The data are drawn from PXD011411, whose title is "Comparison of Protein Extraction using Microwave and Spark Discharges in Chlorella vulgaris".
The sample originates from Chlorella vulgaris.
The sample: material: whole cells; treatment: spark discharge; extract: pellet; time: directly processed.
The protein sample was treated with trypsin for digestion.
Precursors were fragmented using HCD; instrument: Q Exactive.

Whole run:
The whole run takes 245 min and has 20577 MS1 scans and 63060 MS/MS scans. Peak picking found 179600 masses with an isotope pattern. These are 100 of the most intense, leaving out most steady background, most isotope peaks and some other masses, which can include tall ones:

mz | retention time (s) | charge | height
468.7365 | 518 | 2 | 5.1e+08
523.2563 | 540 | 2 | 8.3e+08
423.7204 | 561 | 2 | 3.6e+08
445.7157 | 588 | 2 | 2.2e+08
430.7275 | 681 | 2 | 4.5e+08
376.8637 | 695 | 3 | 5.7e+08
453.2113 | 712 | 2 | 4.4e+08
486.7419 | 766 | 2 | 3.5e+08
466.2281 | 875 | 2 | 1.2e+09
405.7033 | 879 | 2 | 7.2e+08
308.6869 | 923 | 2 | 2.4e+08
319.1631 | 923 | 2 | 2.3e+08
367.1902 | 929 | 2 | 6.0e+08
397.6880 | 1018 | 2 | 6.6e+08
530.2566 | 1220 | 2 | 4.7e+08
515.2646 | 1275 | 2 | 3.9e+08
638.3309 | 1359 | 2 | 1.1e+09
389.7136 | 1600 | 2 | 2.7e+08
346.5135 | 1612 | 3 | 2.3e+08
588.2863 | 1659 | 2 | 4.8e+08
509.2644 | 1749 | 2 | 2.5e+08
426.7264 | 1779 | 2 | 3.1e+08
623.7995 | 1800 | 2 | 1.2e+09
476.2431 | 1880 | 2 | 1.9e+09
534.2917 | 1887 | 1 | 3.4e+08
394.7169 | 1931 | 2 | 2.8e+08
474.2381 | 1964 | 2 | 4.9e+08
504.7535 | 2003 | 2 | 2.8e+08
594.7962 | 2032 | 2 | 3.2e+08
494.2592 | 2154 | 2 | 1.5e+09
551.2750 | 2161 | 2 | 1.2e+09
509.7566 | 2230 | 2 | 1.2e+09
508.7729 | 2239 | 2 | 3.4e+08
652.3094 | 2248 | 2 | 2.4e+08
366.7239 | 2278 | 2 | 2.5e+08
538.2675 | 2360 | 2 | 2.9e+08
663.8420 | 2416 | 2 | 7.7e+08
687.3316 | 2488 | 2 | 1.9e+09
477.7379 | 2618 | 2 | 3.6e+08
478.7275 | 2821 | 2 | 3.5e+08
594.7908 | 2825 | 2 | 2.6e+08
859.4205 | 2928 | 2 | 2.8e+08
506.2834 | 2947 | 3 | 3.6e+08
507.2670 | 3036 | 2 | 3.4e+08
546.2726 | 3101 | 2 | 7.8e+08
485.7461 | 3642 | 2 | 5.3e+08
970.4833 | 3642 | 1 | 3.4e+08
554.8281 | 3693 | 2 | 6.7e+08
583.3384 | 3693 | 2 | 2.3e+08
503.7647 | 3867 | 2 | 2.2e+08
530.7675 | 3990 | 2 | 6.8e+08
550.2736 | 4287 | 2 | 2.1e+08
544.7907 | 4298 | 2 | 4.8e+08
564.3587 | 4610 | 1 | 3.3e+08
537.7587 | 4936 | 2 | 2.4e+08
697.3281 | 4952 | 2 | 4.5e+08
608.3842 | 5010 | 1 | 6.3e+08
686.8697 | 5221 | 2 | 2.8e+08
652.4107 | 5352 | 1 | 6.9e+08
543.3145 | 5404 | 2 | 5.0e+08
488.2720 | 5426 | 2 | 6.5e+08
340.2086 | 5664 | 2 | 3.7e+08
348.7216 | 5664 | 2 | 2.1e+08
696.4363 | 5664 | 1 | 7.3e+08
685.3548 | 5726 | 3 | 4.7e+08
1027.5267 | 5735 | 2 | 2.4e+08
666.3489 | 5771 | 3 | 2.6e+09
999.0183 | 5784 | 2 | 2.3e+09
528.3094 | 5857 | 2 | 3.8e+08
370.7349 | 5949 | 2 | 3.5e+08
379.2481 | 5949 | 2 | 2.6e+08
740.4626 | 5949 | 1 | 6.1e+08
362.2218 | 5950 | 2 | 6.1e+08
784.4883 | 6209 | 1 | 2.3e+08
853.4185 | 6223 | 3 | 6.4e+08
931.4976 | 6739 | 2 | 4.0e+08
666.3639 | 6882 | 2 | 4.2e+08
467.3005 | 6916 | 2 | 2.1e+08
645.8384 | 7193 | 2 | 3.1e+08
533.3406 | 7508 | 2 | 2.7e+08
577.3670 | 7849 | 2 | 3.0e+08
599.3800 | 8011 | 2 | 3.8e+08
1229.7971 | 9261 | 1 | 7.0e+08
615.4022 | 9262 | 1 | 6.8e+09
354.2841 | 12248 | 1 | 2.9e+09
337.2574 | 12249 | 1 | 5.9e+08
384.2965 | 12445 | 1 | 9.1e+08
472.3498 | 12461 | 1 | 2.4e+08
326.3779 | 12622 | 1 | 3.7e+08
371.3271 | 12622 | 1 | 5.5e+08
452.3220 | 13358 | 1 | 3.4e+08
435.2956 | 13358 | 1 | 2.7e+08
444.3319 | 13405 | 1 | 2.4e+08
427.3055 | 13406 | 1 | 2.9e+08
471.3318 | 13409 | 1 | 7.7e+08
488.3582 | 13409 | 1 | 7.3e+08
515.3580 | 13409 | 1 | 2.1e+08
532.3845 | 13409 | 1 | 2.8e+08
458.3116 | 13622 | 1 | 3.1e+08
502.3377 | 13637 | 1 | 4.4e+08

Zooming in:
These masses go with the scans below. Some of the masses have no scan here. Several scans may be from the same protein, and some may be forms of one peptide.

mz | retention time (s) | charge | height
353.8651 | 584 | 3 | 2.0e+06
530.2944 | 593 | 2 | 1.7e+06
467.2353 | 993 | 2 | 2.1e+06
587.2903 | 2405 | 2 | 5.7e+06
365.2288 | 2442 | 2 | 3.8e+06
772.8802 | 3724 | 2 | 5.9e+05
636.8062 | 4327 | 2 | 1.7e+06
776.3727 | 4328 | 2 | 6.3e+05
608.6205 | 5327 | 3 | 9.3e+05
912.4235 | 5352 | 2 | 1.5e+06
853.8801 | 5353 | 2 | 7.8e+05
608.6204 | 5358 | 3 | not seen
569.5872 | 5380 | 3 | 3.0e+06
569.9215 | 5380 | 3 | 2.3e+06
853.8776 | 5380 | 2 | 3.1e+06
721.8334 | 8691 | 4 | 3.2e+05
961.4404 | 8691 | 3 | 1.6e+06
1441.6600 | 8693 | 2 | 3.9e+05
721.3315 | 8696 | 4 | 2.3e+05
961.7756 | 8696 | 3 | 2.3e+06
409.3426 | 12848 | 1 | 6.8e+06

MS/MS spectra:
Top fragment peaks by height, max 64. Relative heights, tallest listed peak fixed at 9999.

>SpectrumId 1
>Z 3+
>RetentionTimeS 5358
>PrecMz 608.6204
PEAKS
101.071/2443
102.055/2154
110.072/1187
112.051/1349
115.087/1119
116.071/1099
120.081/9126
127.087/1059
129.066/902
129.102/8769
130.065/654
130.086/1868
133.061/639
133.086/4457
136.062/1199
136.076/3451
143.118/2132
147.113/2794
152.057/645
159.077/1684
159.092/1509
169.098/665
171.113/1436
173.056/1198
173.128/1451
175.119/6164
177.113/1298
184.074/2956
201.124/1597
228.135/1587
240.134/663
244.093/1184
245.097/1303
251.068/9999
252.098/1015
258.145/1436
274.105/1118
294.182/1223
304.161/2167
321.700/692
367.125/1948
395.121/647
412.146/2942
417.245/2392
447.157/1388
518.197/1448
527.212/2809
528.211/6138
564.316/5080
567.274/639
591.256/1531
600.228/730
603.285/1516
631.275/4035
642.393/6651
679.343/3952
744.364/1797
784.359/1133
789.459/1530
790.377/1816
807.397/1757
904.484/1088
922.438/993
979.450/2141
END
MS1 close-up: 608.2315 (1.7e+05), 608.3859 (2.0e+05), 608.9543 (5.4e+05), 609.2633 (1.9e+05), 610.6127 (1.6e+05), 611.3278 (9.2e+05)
Peptide call: IPM(ox)SDALTGDQDFIER [very strong]
Source protein: VDE lipocalin domain-containing protein (D9Q98_007391, A0A9D4TLC2)
Annotated peaks: 101.071 is immonium Q, 102.055 is immonium E, 120.081 is immonium F, 175.119 is y1, 274.105 is internal SDA, 294.182 is b3-CH4SO, 304.161 is y2, 417.245 is y3, 447.157 is internal PM(ox)SD, 564.316 is y4, 567.274 is b6-CH4SO, 603.285 is a6, 631.275 is b6, 679.343 is y5, 744.364 is b7, 790.377 is y6-NH3, 807.397 is y6, 922.438 is y7, 979.450 is y8

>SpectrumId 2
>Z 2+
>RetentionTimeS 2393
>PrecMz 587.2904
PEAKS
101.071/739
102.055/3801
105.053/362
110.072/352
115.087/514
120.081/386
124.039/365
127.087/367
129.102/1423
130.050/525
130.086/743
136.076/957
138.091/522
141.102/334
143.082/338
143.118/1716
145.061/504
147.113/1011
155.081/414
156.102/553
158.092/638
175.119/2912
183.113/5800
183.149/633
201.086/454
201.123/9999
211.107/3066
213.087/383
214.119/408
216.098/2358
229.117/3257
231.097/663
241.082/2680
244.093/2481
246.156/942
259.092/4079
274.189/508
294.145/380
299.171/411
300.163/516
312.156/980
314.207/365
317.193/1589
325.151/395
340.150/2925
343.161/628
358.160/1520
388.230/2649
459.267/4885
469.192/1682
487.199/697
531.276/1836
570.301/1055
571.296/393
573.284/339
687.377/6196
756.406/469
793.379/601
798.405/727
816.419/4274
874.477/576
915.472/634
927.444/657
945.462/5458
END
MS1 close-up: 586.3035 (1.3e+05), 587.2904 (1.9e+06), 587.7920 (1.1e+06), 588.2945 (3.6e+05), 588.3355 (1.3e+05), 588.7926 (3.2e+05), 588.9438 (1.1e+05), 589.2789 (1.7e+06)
Peptide call: EVEEVEAAAAR [very strong]
Source protein: VDE lipocalin domain-containing protein (D9Q98_007391, A0A9D4TLC2)
Annotated peaks: 102.055 is a1, 115.087 is internal AA-CO, 143.082 is internal AA, 158.092 is y1-NH3, 175.119 is y1, 201.086 is internal EA, 201.123 is a2, 211.107 is b2-H2O, 214.119 is internal AAA, 229.117 is b2, 231.097 is internal EE-CO, 241.082 is internal EE-H2O, 246.156 is y2, 259.092 is internal EE, 300.163 is y3-NH3, 317.193 is y3, 340.150 is b3-H2O, 343.161 is internal EAAA, 358.160 is b3, 388.230 is y4, 459.267 is y5, 469.192 is b4-H2O, 487.199 is b4, 570.301 is y6-H2O, 687.377 is y7, 798.405 is y8-H2O, 816.419 is y8, 927.444 is y9-H2O, 945.462 is y9

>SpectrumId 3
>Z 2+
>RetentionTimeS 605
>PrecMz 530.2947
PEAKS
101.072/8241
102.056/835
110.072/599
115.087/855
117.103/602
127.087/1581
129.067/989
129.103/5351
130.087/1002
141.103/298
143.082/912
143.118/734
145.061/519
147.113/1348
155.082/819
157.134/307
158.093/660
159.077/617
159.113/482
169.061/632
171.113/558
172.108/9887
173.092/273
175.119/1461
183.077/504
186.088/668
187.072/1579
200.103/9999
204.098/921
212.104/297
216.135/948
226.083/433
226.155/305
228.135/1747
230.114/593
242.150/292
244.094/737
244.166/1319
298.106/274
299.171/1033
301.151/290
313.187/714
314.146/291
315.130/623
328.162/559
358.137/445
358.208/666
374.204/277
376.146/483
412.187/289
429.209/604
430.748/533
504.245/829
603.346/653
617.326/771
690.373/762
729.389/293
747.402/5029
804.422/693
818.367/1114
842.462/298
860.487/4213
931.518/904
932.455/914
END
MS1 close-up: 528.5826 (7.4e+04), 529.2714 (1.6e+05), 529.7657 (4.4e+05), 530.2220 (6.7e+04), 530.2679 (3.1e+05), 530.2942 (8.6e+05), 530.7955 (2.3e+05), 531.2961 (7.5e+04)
Peptide call: (cam)-AALGSGSSKPK [moderate]
Source protein: Membrane-associated 30 kDa chloroplastic (D9Q98_001461, A0A9D4U1Y9), if the peptide is right
Annotated peaks: 101.072 is a1, 129.067 is b1, 129.103 is y1-H2O, 130.087 is y1-NH3, 143.118 is internal LG-CO, 145.061 is internal GS, 147.113 is y1, 171.113 is internal LG, 172.108 is a2, 200.103 is b2, 216.135 is internal SK, 226.155 is y2-H2O, 242.150 is internal ALG, 244.166 is y2, 313.187 is b3, 374.204 is y8^2+, 430.748 is y9^2+, 603.346 is y6, 690.373 is y7, 729.389 is y8-H2O, 747.402 is y8, 860.487 is y9, 931.518 is y10

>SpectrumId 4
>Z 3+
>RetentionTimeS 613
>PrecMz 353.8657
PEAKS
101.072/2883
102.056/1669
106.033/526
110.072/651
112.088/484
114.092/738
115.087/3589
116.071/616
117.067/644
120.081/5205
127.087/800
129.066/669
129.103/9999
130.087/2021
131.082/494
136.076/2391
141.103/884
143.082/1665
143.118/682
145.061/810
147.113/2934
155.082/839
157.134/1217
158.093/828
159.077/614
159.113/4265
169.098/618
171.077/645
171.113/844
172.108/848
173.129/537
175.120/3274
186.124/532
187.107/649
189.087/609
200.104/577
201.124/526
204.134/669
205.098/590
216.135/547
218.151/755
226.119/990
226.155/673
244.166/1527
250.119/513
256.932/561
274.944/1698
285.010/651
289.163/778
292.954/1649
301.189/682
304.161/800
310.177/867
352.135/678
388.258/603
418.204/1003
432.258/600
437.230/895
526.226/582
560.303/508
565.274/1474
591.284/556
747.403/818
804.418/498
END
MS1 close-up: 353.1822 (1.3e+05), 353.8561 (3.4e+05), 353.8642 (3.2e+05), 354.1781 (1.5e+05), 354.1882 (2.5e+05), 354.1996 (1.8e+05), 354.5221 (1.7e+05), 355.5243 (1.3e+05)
Peptide call: (cam)-AALGSGSSKPK [weak]; or AALGSGSSK(cam)PK [very weak]
The doubt is over which residue is modified.
Source protein: Membrane-associated 30 kDa chloroplastic (D9Q98_001461, A0A9D4U1Y9), if the peptide is right
Annotated peaks under the best match: 101.072 is a1, 129.066 is b1, 129.103 is y1-H2O, 130.087 is y1-NH3, 147.113 is y1, 172.108 is a2, 200.104 is b2, 226.155 is y2-H2O, 244.166 is y2, 747.403 is y8

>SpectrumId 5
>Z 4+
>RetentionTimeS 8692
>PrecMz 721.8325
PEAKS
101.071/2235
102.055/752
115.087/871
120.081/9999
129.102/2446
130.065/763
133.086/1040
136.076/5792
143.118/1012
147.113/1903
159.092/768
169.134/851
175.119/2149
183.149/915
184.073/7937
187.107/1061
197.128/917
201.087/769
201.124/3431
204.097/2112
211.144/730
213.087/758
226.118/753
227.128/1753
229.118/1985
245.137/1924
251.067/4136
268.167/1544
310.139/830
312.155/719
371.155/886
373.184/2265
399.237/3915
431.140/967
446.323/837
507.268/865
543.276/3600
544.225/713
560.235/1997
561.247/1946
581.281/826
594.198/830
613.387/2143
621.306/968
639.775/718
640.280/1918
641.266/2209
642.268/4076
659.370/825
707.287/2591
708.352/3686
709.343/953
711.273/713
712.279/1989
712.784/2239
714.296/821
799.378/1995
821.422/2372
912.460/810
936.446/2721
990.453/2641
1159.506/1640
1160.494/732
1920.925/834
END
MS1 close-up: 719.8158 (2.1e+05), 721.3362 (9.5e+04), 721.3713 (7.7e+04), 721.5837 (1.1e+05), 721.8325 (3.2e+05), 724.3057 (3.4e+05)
Peptide call: IDEDAYPVPPDSALDNSFDLSNFQGR selected as M+2 [strong]
Source protein: VDE lipocalin domain-containing protein (D9Q98_007391, A0A9D4TLC2)
Annotated peaks: 101.071 is immonium Q, 102.055 is immonium E, 120.081 is immonium F, 136.076 is immonium Y, 175.119 is y1, 201.124 is a2, 229.118 is b2, 310.139 is internal PPD, 371.155 is internal PDSA, 431.140 is internal DEDA, 507.268 is y4, 544.225 is b5, 621.306 is y5, 707.287 is b6, 708.352 is y6, 821.422 is y7, 936.446 is y8, 990.453 is y18^2+

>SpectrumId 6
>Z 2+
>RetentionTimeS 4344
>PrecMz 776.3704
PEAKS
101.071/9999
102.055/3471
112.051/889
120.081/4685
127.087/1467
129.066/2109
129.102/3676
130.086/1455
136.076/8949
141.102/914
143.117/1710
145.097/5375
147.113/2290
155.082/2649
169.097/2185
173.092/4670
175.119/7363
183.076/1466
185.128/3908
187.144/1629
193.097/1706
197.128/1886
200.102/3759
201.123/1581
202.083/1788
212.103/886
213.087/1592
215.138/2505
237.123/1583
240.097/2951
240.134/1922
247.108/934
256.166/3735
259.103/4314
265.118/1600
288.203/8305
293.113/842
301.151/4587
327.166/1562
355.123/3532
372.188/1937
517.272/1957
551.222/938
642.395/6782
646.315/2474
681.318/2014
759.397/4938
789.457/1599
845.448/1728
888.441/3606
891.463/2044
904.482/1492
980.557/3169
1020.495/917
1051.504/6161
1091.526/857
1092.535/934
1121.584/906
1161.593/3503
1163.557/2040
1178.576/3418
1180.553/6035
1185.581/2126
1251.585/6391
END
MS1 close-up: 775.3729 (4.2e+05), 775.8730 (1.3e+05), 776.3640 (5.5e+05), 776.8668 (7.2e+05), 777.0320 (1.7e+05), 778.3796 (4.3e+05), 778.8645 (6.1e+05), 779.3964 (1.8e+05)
Peptide call: TAQAEYELENDLR [very strong]
Source protein: VDE lipocalin domain-containing protein (D9Q98_007391, A0A9D4TLC2)
Annotated peaks: 101.071 is immonium Q, 102.055 is immonium E, 136.076 is immonium Y, 145.097 is a2, 155.082 is b2-H2O, 173.092 is b2, 175.119 is y1, 200.102 is internal AQ, 265.118 is internal EY-CO, 288.203 is y2, 293.113 is internal EY, 301.151 is b3, 372.188 is b4, 517.272 is y4, 646.315 is y5, 681.318 is y11-H2O^2+, 759.397 is y6, 888.441 is y7, 1051.504 is y8, 1180.553 is y9, 1251.585 is y10

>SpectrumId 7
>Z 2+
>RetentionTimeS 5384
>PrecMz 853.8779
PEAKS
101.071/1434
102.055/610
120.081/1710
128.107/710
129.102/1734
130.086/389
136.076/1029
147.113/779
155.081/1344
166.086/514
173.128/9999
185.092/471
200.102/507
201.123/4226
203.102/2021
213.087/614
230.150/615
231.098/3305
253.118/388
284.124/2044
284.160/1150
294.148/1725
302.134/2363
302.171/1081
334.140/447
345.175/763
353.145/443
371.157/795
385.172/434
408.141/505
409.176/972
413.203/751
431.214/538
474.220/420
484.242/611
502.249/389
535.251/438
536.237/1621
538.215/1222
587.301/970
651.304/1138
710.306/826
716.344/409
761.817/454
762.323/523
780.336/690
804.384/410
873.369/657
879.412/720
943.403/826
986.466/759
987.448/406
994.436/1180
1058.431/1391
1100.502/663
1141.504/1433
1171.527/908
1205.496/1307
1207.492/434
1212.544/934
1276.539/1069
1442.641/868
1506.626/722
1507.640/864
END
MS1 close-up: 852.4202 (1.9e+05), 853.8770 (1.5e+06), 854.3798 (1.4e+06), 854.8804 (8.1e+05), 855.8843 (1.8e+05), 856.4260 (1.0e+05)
Peptide call: TVTEAFDYELEDM(ox)K [very strong]
Source protein: Membrane-associated 30 kDa chloroplastic (D9Q98_001461, A0A9D4U1Y9)
Annotated peaks: 102.055 is immonium E, 120.081 is immonium F, 129.102 is y1-H2O, 130.086 is y1-NH3, 136.076 is immonium Y, 147.113 is y1, 173.128 is a2, 201.123 is b2, 203.102 is internal TE-CO, 213.087 is internal TE-H2O, 230.150 is y2-CH4SO, 231.098 is internal TE, 284.124 is internal TEA-H2O, 284.160 is b3-H2O, 294.148 is y2, 302.134 is internal TEA, 302.171 is b3, 334.140 is internal AFD, 345.175 is y3-CH4SO, 408.141 is internal DYE, 409.176 is y3, 413.203 is b4-H2O, 431.214 is b4, 474.220 is y4-CH4SO, 484.242 is b5-H2O, 502.249 is b5, 538.215 is y4, 587.301 is y5-CH4SO, 651.304 is y5, 716.344 is y6-CH4SO, 762.323 is y6-H2O, 780.336 is y6, 879.412 is y7-CH4SO, 943.403 is y7, 994.436 is y8-CH4SO, 1058.431 is y8, 1141.504 is y9-CH4SO, 1205.496 is y9, 1212.544 is y10-CH4SO, 1276.539 is y10, 1506.626 is y12, 1507.640 is y12 iso1

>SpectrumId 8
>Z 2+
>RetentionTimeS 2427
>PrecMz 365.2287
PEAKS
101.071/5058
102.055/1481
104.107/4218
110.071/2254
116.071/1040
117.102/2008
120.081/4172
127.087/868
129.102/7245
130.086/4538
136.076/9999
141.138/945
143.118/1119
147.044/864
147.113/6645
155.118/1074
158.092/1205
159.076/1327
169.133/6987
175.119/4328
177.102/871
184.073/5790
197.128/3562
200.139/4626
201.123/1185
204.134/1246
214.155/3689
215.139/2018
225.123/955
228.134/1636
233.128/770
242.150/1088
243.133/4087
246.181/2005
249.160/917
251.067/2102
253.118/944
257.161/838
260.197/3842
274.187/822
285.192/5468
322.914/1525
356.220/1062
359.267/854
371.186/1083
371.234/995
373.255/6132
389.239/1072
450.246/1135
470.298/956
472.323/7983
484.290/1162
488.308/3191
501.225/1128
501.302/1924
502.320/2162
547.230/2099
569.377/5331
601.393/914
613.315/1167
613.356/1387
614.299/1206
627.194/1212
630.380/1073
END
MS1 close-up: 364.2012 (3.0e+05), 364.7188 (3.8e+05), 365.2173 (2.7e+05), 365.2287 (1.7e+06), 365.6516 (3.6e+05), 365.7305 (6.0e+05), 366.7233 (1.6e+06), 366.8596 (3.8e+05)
Peptide call: AGIEVLK [very strong]
Source protein: Zinc finger PHD-type domain-containing protein (D9Q98_009121, A0A9D4THA5)
Annotated peaks: 101.071 is a2, 102.055 is immonium E, 129.102 is y1-H2O, 130.086 is y1-NH3, 147.113 is y1, 214.155 is a3, 242.150 is b3, 260.197 is y2, 356.220 is precursor-H2O^2+, 359.267 is y3, 470.298 is y4-H2O, 488.308 is y4, 601.393 is y5

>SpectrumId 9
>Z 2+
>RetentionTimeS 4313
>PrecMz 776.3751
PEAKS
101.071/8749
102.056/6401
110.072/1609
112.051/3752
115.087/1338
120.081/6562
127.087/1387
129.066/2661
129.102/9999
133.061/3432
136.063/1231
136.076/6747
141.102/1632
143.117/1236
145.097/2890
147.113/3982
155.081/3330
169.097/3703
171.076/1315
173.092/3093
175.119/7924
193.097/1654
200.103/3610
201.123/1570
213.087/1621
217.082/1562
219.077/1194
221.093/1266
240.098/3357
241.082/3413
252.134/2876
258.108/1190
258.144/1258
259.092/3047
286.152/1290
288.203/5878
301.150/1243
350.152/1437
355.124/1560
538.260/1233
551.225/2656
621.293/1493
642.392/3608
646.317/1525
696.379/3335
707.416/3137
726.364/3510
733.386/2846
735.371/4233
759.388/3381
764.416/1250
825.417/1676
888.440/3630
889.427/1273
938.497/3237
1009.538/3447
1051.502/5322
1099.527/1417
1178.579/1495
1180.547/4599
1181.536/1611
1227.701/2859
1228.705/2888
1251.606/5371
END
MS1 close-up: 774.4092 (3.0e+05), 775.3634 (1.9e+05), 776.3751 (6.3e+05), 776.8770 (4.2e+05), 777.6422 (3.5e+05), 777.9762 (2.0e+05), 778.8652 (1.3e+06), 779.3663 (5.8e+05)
Same precursor as scan 6. Recurring here: that scan's b2, b3, y1, y2, y5, y7, y8 and y9.
Peptide call: TAQAEYELENDLR [strong]
Source protein: VDE lipocalin domain-containing protein (D9Q98_007391, A0A9D4TLC2)
Annotated peaks: 101.071 is immonium Q, 102.056 is immonium E, 136.076 is immonium Y, 145.097 is a2, 155.081 is b2-H2O, 173.092 is b2, 175.119 is y1, 288.203 is y2, 301.150 is b3, 646.317 is y5, 888.440 is y7, 1051.502 is y8, 1180.547 is y9

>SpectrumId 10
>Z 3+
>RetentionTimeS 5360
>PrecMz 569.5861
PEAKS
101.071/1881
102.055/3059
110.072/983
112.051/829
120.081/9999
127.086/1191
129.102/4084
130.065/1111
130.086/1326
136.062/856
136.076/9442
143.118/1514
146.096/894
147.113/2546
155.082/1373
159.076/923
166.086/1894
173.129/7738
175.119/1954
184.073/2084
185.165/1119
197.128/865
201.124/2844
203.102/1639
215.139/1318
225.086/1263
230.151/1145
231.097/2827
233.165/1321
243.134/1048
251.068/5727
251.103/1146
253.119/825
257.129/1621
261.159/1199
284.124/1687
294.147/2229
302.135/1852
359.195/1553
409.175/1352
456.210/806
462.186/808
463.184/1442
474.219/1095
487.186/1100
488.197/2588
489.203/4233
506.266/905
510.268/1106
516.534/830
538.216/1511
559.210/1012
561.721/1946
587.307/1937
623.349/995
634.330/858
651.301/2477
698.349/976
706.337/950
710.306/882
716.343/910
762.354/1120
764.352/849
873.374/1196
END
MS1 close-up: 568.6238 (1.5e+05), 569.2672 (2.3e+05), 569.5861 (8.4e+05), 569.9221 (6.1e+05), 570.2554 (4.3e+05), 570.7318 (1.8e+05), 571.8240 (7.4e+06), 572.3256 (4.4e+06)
Same neutral mass as scan 7, in a different charge state and at about the same time. Recurring here: that scan's b2, y1, y2, y3, y4 and y5.
Peptide call: TVTEAFDYELEDM(ox)K [very strong]
Source protein: Membrane-associated 30 kDa chloroplastic (D9Q98_001461, A0A9D4U1Y9)
Annotated peaks: 102.055 is immonium E, 120.081 is immonium F, 129.102 is y1-H2O, 130.086 is y1-NH3, 136.076 is immonium Y, 147.113 is y1, 173.129 is a2, 201.124 is b2, 230.151 is y2-CH4SO, 284.124 is internal TEA-H2O, 294.147 is y2, 302.135 is internal TEA, 409.175 is y3, 463.184 is internal EAFD, 474.219 is y4-CH4SO, 538.216 is y4, 587.307 is y5-CH4SO, 651.301 is y5, 716.343 is y6-CH4SO, 764.352 is b7

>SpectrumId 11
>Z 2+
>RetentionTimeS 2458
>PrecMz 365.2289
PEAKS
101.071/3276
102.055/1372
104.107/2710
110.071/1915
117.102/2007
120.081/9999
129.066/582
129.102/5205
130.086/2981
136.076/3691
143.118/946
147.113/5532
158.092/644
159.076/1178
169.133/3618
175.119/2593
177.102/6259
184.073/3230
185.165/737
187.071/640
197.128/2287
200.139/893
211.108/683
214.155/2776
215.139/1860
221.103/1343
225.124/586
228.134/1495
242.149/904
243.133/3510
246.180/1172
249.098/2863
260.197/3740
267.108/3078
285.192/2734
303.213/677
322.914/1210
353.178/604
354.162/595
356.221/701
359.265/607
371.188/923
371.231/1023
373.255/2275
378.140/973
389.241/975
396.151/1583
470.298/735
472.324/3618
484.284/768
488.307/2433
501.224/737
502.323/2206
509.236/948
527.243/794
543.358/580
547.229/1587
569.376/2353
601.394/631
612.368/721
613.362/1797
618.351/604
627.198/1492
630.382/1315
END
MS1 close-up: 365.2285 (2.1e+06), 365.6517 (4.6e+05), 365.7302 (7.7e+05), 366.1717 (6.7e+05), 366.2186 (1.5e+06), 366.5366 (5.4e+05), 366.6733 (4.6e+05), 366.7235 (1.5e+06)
The same precursor as scan 8. The peaks in common include that scan's b3, y1, y2, y3, y4 and y5.
Peptide call: AGIEVLK [strong]
Source protein: Zinc finger PHD-type domain-containing protein (D9Q98_009121, A0A9D4THA5)
Annotated peaks: 101.071 is a2, 102.055 is immonium E, 129.066 is b2, 129.102 is y1-H2O, 130.086 is y1-NH3, 147.113 is y1, 214.155 is a3, 242.149 is b3, 260.197 is y2, 353.178 is b4-H2O, 356.221 is precursor-H2O^2+, 359.265 is y3, 371.188 is b4, 470.298 is y4-H2O, 488.307 is y4, 601.394 is y5

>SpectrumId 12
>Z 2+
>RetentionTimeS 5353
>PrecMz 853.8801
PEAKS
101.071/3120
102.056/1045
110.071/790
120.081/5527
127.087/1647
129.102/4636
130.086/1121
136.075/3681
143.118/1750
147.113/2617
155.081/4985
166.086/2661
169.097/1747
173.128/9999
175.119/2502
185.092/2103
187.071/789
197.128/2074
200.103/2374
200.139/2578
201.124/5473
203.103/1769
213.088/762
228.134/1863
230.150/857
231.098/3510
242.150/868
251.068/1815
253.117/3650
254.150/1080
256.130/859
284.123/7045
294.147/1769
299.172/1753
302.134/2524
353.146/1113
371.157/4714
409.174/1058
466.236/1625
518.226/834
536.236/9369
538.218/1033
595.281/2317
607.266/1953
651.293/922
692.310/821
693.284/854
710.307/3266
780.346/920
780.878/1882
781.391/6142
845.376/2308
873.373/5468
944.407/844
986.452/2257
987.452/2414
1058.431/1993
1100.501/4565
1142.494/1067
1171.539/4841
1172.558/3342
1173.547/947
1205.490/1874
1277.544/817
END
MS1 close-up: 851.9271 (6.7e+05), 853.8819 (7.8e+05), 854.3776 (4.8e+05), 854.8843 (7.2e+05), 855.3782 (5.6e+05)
Same precursor as scan 7. Recurring here: that scan's y1, y2, y3, y4, y5, y6, y8 and y9.
Peptide call: TVTEAFDYELEDM(ox)K [very strong]
Source protein: Membrane-associated 30 kDa chloroplastic (D9Q98_001461, A0A9D4U1Y9)
Annotated peaks: 102.056 is immonium E, 120.081 is immonium F, 129.102 is y1-H2O, 130.086 is y1-NH3, 136.075 is immonium Y, 147.113 is y1, 173.128 is a2, 201.124 is b2, 230.150 is y2-CH4SO, 284.123 is internal TEA-H2O, 294.147 is y2, 302.134 is internal TEA, 409.174 is y3, 538.218 is y4, 651.293 is y5, 780.346 is y6, 845.376 is precursor-NH3^2+, 1058.431 is y8, 1205.490 is y9

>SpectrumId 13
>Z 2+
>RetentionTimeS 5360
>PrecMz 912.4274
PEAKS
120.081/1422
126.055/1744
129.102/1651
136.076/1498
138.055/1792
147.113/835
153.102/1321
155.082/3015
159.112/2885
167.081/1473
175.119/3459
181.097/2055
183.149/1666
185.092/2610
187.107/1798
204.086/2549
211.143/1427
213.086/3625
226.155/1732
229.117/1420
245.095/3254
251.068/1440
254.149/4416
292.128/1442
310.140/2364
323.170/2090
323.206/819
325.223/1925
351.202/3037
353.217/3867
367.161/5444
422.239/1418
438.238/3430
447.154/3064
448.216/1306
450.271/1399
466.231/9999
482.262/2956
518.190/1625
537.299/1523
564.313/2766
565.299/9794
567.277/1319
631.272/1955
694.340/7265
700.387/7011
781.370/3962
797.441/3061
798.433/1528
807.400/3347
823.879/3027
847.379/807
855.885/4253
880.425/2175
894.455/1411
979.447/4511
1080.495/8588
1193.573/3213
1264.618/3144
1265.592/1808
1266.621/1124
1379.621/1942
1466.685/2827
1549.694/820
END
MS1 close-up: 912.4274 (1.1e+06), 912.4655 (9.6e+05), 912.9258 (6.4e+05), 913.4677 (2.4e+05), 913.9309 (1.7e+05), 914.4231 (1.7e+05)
Same neutral mass as scan 1, in a different charge state and at about the same time. Recurring here: that scan's b6, y1, y4, y6 and y8.
Peptide call: IPM(ox)SDALTGDQDFIER [very strong]
Source protein: VDE lipocalin domain-containing protein (D9Q98_007391, A0A9D4TLC2)
Annotated peaks: 120.081 is immonium F, 175.119 is y1, 183.149 is a2, 211.143 is b2, 447.154 is internal PM(ox)SD, 518.190 is internal PM(ox)SDA, 564.313 is y4, 567.277 is b6-CH4SO, 631.272 is b6, 807.400 is y6, 847.379 is y15-NH3^2+, 855.885 is y15^2+, 880.425 is precursor-CH4SO^2+, 979.447 is y8, 1080.495 is y9, 1193.573 is y10, 1264.618 is y11, 1466.685 is y13

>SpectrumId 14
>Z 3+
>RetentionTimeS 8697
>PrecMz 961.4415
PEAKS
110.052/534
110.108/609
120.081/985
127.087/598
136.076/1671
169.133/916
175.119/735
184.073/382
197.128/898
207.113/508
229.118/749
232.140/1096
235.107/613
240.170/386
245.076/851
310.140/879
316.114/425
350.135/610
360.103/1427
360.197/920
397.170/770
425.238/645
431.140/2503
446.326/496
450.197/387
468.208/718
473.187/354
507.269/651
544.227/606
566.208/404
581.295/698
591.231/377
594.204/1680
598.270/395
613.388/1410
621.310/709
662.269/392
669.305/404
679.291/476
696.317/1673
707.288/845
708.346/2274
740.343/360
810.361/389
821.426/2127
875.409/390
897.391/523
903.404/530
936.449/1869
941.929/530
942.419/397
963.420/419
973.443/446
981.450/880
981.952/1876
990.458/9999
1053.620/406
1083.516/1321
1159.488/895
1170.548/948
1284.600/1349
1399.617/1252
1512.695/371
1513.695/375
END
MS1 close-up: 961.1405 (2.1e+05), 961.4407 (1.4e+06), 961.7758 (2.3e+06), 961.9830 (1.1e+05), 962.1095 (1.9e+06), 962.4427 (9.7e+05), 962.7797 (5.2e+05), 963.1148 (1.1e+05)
Peptide call: IDEDAYPVPPDSALDNSFDLSNFQGR [very strong]
Source protein: VDE lipocalin domain-containing protein (D9Q98_007391, A0A9D4TLC2)
Annotated peaks: 120.081 is immonium F, 136.076 is immonium Y, 169.133 is internal PV-CO, 175.119 is y1, 197.128 is internal PV, 207.113 is internal AY-CO, 229.118 is b2, 232.140 is y2, 235.107 is internal AY, 245.076 is internal DE, 310.140 is internal PPD, 316.114 is internal EDA, 350.135 is internal DAY, 360.103 is internal DED, 360.197 is y3, 397.170 is internal PPDS, 431.140 is internal DEDA, 468.208 is internal PPDSA, 473.187 is b4, 507.269 is y4, 544.227 is b5, 581.295 is internal PPDSAL, 621.310 is y5, 679.291 is a6, 707.288 is b6, 708.346 is y6, 821.426 is y7, 875.409 is a8, 903.404 is b8, 936.449 is y8, 941.929 is y17^2+, 981.450 is y18-H2O^2+, 981.952 is y18-NH3^2+, 990.458 is y18^2+, 1083.516 is y9, 1170.548 is y10, 1284.600 is y11, 1399.617 is y12, 1512.695 is y13, 1513.695 is y13 iso1

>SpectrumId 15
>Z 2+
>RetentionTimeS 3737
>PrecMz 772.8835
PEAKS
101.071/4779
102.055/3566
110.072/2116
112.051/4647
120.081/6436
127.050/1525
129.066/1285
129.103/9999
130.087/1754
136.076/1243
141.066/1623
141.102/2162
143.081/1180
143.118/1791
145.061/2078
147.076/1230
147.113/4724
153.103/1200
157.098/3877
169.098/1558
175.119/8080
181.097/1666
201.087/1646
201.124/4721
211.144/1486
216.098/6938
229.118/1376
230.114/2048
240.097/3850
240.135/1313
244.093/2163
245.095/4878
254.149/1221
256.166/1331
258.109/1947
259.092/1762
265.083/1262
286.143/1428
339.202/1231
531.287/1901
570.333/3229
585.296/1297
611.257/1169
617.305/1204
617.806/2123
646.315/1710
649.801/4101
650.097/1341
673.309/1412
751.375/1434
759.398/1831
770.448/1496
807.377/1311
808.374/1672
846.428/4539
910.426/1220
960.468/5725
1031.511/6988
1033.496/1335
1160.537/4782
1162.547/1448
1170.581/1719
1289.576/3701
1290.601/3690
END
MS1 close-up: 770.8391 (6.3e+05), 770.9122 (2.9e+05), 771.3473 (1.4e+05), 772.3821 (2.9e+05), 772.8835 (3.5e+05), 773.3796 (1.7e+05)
Peptide call: VGVEEANSLDEVQR [very strong]
Source protein: Uncharacterized protein (D9Q98_008851, A0A9D4TIW5)
Annotated peaks: 101.071 is immonium Q, 102.055 is immonium E, 129.103 is a2, 157.098 is b2, 175.119 is y1, 256.166 is b3, 531.287 is y4, 585.296 is b6, 646.315 is y5, 759.398 is y6, 846.428 is y7, 960.468 is y8, 1031.511 is y9, 1160.537 is y10, 1289.576 is y11

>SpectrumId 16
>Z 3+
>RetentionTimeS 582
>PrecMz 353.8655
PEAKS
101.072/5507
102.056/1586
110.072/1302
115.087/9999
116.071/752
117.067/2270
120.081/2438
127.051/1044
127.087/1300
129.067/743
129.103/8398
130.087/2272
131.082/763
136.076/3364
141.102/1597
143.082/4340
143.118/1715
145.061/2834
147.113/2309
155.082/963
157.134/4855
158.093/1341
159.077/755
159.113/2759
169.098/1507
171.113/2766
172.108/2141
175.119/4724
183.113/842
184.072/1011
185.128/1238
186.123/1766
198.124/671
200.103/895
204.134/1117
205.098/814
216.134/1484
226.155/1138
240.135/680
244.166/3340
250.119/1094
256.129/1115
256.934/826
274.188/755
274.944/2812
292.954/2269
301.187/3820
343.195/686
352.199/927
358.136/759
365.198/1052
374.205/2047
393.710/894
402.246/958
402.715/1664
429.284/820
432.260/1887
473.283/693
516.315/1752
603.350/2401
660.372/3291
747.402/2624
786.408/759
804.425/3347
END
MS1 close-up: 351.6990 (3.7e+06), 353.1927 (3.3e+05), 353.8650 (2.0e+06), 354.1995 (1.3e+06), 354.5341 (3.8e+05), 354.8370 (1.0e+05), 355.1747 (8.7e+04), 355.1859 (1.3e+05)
Peptide call: AALGSGSSK(cam)PK [moderate]
Source protein: Membrane-associated 30 kDa chloroplastic (D9Q98_001461, A0A9D4U1Y9), if the peptide is right
Annotated peaks: 115.087 is a2, 129.103 is y1-H2O, 130.087 is y1-NH3, 143.082 is b2, 147.113 is y1, 226.155 is y2-H2O, 244.166 is y2, 365.198 is y7-H2O^2+, 374.205 is y7^2+, 393.710 is y8-H2O^2+, 402.715 is y8^2+, 429.284 is y3, 516.315 is y4, 603.350 is y5, 660.372 is y6, 747.402 is y7, 786.408 is y8-H2O, 804.425 is y8

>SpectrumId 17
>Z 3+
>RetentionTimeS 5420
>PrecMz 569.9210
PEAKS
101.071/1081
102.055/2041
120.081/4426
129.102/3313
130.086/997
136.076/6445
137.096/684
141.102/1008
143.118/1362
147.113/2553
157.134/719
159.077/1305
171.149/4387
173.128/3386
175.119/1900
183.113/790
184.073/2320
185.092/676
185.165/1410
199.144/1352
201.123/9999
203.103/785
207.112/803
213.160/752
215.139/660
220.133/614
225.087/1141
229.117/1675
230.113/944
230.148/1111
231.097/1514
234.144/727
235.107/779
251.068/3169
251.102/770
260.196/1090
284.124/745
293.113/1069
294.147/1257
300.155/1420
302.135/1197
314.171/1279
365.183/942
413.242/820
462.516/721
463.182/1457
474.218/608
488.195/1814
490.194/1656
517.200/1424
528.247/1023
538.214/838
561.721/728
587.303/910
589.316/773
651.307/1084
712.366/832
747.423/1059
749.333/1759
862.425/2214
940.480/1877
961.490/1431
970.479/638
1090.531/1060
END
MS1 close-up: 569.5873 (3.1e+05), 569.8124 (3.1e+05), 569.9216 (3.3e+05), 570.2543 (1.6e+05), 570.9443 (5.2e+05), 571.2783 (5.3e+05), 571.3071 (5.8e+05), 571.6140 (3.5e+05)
Peptide call: TVTEAFDYELEDM(ox)K selected as M+1 [moderate]
Source protein: Membrane-associated 30 kDa chloroplastic (D9Q98_001461, A0A9D4U1Y9), if the peptide is right
Annotated peaks: 102.055 is immonium E, 120.081 is immonium F, 129.102 is y1-H2O, 130.086 is y1-NH3, 136.076 is immonium Y, 147.113 is y1, 173.128 is a2, 183.113 is b2-H2O, 201.123 is b2, 230.148 is y2-CH4SO, 284.124 is internal TEA-H2O, 294.147 is y2, 302.135 is internal TEA, 463.182 is internal EAFD, 474.218 is y4-CH4SO, 538.214 is y4, 587.303 is y5-CH4SO, 651.307 is y5

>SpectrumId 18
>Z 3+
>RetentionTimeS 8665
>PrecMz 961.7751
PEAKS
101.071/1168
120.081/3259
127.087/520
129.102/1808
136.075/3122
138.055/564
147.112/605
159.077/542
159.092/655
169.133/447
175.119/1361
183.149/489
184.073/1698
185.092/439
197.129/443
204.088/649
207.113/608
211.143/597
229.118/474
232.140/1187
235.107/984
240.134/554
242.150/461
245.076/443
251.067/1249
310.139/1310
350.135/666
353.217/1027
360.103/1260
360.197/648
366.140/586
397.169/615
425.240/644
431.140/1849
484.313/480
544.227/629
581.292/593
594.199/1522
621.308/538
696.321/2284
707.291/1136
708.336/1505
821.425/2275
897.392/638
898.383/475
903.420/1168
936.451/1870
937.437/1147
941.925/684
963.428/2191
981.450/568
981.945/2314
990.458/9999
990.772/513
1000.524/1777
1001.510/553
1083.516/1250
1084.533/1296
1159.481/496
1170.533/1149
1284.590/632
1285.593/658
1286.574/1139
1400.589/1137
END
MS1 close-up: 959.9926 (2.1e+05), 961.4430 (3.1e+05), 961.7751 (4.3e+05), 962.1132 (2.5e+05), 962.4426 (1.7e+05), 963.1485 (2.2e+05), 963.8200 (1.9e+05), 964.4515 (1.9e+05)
Peptide call: IDEDAYPVPPDSALDNSFDLSNFQGR selected as M+1 [very strong]
Source protein: VDE lipocalin domain-containing protein (D9Q98_007391, A0A9D4TLC2)
Annotated peaks: 101.071 is immonium Q, 120.081 is immonium F, 136.075 is immonium Y, 159.077 is internal SA, 169.133 is internal PV-CO, 175.119 is y1, 197.129 is internal PV, 207.113 is internal AY-CO, 229.118 is b2, 232.140 is y2, 235.107 is internal AY, 245.076 is internal DE, 310.139 is internal PPD, 350.135 is internal DAY, 360.103 is internal DED, 360.197 is y3, 397.169 is internal PPDS, 431.140 is internal DEDA, 544.227 is b5, 581.292 is internal PPDSAL, 621.308 is y5, 707.291 is b6, 708.336 is y6, 821.425 is y7, 903.420 is b8, 936.451 is y8, 941.925 is y17^2+, 981.450 is y18-H2O^2+, 981.945 is y18-NH3^2+, 990.458 is y18^2+, 1083.516 is y9, 1170.533 is y10, 1284.590 is y11, 1285.593 is y11 iso1

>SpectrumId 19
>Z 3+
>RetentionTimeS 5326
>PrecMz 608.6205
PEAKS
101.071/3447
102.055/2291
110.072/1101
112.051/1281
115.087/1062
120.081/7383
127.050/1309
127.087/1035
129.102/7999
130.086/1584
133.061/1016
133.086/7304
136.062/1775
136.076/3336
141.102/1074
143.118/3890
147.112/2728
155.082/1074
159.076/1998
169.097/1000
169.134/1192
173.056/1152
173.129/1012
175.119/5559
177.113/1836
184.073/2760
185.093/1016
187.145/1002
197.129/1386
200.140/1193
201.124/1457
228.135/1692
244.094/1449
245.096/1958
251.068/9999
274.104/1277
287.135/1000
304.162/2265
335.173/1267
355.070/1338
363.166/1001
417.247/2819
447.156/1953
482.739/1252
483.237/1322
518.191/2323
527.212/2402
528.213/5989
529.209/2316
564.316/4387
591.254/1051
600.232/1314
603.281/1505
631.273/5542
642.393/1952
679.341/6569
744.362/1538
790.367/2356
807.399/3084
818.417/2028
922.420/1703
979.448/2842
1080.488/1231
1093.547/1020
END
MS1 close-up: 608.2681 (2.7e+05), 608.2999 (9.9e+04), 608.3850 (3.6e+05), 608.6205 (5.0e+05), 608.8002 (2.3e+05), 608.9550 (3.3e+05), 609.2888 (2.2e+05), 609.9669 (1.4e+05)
Same precursor as scan 1. The peaks in common include scan 1's y1, y2, y3, y4, y5, y6, y7 and y8.
Peptide call: IPM(ox)SDALTGDQDFIER [very strong]
Source protein: VDE lipocalin domain-containing protein (D9Q98_007391, A0A9D4TLC2)
Annotated peaks: 101.071 is immonium Q, 102.055 is immonium E, 120.081 is immonium F, 175.119 is y1, 274.104 is internal SDA, 287.135 is y2-NH3, 304.162 is y2, 417.247 is y3, 447.156 is internal PM(ox)SD, 518.191 is internal PM(ox)SDA, 564.316 is y4, 603.281 is a6, 631.273 is b6, 679.341 is y5, 744.362 is b7, 790.367 is y6-NH3, 807.399 is y6, 922.420 is y7, 979.448 is y8, 1080.488 is y9

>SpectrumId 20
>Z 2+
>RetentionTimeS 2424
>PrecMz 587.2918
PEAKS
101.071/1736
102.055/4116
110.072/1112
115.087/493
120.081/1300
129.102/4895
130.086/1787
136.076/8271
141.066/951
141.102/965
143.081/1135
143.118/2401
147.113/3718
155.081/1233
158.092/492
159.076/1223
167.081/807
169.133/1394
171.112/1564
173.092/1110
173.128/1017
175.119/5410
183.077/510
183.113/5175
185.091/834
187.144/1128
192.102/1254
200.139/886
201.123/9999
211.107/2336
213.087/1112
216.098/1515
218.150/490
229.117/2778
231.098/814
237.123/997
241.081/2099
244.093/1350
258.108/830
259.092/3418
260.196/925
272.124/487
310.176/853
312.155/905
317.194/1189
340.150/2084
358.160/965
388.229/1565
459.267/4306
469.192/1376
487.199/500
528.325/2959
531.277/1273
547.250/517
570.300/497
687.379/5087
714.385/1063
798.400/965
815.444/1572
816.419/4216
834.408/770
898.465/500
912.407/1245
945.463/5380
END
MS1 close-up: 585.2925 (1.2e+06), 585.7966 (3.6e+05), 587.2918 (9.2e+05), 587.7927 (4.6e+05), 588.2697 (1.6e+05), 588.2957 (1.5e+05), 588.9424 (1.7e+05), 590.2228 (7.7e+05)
The same precursor as scan 2. Recurring here: scan 2's b4, y1, y3, y4, y5, y7, y8 and y9.
Peptide call: EVEEVEAAAAR [very strong]
Source protein: VDE lipocalin domain-containing protein (D9Q98_007391, A0A9D4TLC2)
Annotated peaks: 102.055 is a1, 115.087 is internal AA-CO, 143.081 is internal AA, 158.092 is y1-NH3, 175.119 is y1, 201.123 is a2, 211.107 is b2-H2O, 229.117 is b2, 231.098 is internal EE-CO, 241.081 is internal EE-H2O, 259.092 is internal EE, 272.124 is internal EAA, 317.194 is y3, 340.150 is b3-H2O, 358.160 is b3, 388.229 is y4, 459.267 is y5, 469.192 is b4-H2O, 487.199 is b4, 570.300 is y6-H2O, 687.379 is y7, 816.419 is y8, 945.463 is y9

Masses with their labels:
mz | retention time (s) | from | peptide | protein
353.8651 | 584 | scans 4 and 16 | AALGSGSSK(cam)PK (uncertain) | Membrane-associated 30 kDa chloroplastic (A0A9D4U1Y9), if the peptide is right
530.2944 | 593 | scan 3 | (cam)-AALGSGSSKPK (uncertain) | Membrane-associated 30 kDa chloroplastic (A0A9D4U1Y9), if the peptide is right
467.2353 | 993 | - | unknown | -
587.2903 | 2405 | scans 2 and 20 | EVEEVEAAAAR | VDE lipocalin domain-containing protein (A0A9D4TLC2)
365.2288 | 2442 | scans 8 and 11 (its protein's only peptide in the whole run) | AGIEVLK | Zinc finger PHD-type domain-containing protein (A0A9D4THA5) (rests on one peptide)
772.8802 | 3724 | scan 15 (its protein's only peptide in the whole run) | VGVEEANSLDEVQR | Uncharacterized protein (A0A9D4TIW5) (rests on one peptide)
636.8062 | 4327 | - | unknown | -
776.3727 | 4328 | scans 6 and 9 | TAQAEYELENDLR | VDE lipocalin domain-containing protein (A0A9D4TLC2)
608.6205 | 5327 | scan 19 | IPM(ox)SDALTGDQDFIER | VDE lipocalin domain-containing protein (A0A9D4TLC2)
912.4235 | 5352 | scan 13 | IPM(ox)SDALTGDQDFIER | VDE lipocalin domain-containing protein (A0A9D4TLC2)
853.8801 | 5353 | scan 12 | TVTEAFDYELEDM(ox)K | Membrane-associated 30 kDa chloroplastic (A0A9D4U1Y9)
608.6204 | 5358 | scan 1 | IPM(ox)SDALTGDQDFIER | VDE lipocalin domain-containing protein (A0A9D4TLC2)
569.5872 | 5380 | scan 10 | TVTEAFDYELEDM(ox)K | Membrane-associated 30 kDa chloroplastic (A0A9D4U1Y9)
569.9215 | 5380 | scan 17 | TVTEAFDYELEDM(ox)K selected as M+1 (uncertain) | Membrane-associated 30 kDa chloroplastic (A0A9D4U1Y9), if the peptide is right
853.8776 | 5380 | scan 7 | TVTEAFDYELEDM(ox)K | Membrane-associated 30 kDa chloroplastic (A0A9D4U1Y9)
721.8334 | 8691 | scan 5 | IDEDAYPVPPDSALDNSFDLSNFQGR selected as M+2 | VDE lipocalin domain-containing protein (A0A9D4TLC2)
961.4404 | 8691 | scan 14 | IDEDAYPVPPDSALDNSFDLSNFQGR | VDE lipocalin domain-containing protein (A0A9D4TLC2)
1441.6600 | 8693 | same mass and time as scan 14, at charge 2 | IDEDAYPVPPDSALDNSFDLSNFQGR | VDE lipocalin domain-containing protein (A0A9D4TLC2)
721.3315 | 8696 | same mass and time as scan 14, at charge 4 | IDEDAYPVPPDSALDNSFDLSNFQGR | VDE lipocalin domain-containing protein (A0A9D4TLC2)
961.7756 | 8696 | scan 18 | IDEDAYPVPPDSALDNSFDLSNFQGR selected as M+1 | VDE lipocalin domain-containing protein (A0A9D4TLC2)
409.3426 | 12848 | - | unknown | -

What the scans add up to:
- Scans 1, 2, 5, 6, 9, 13, 14, 18, 19 and 20: 4 peptides of VDE lipocalin domain-containing protein (D9Q98_007391, A0A9D4TLC2). These scans cover residues 163-188, 225-240, 359-371 and 423-433 of its 463 residues.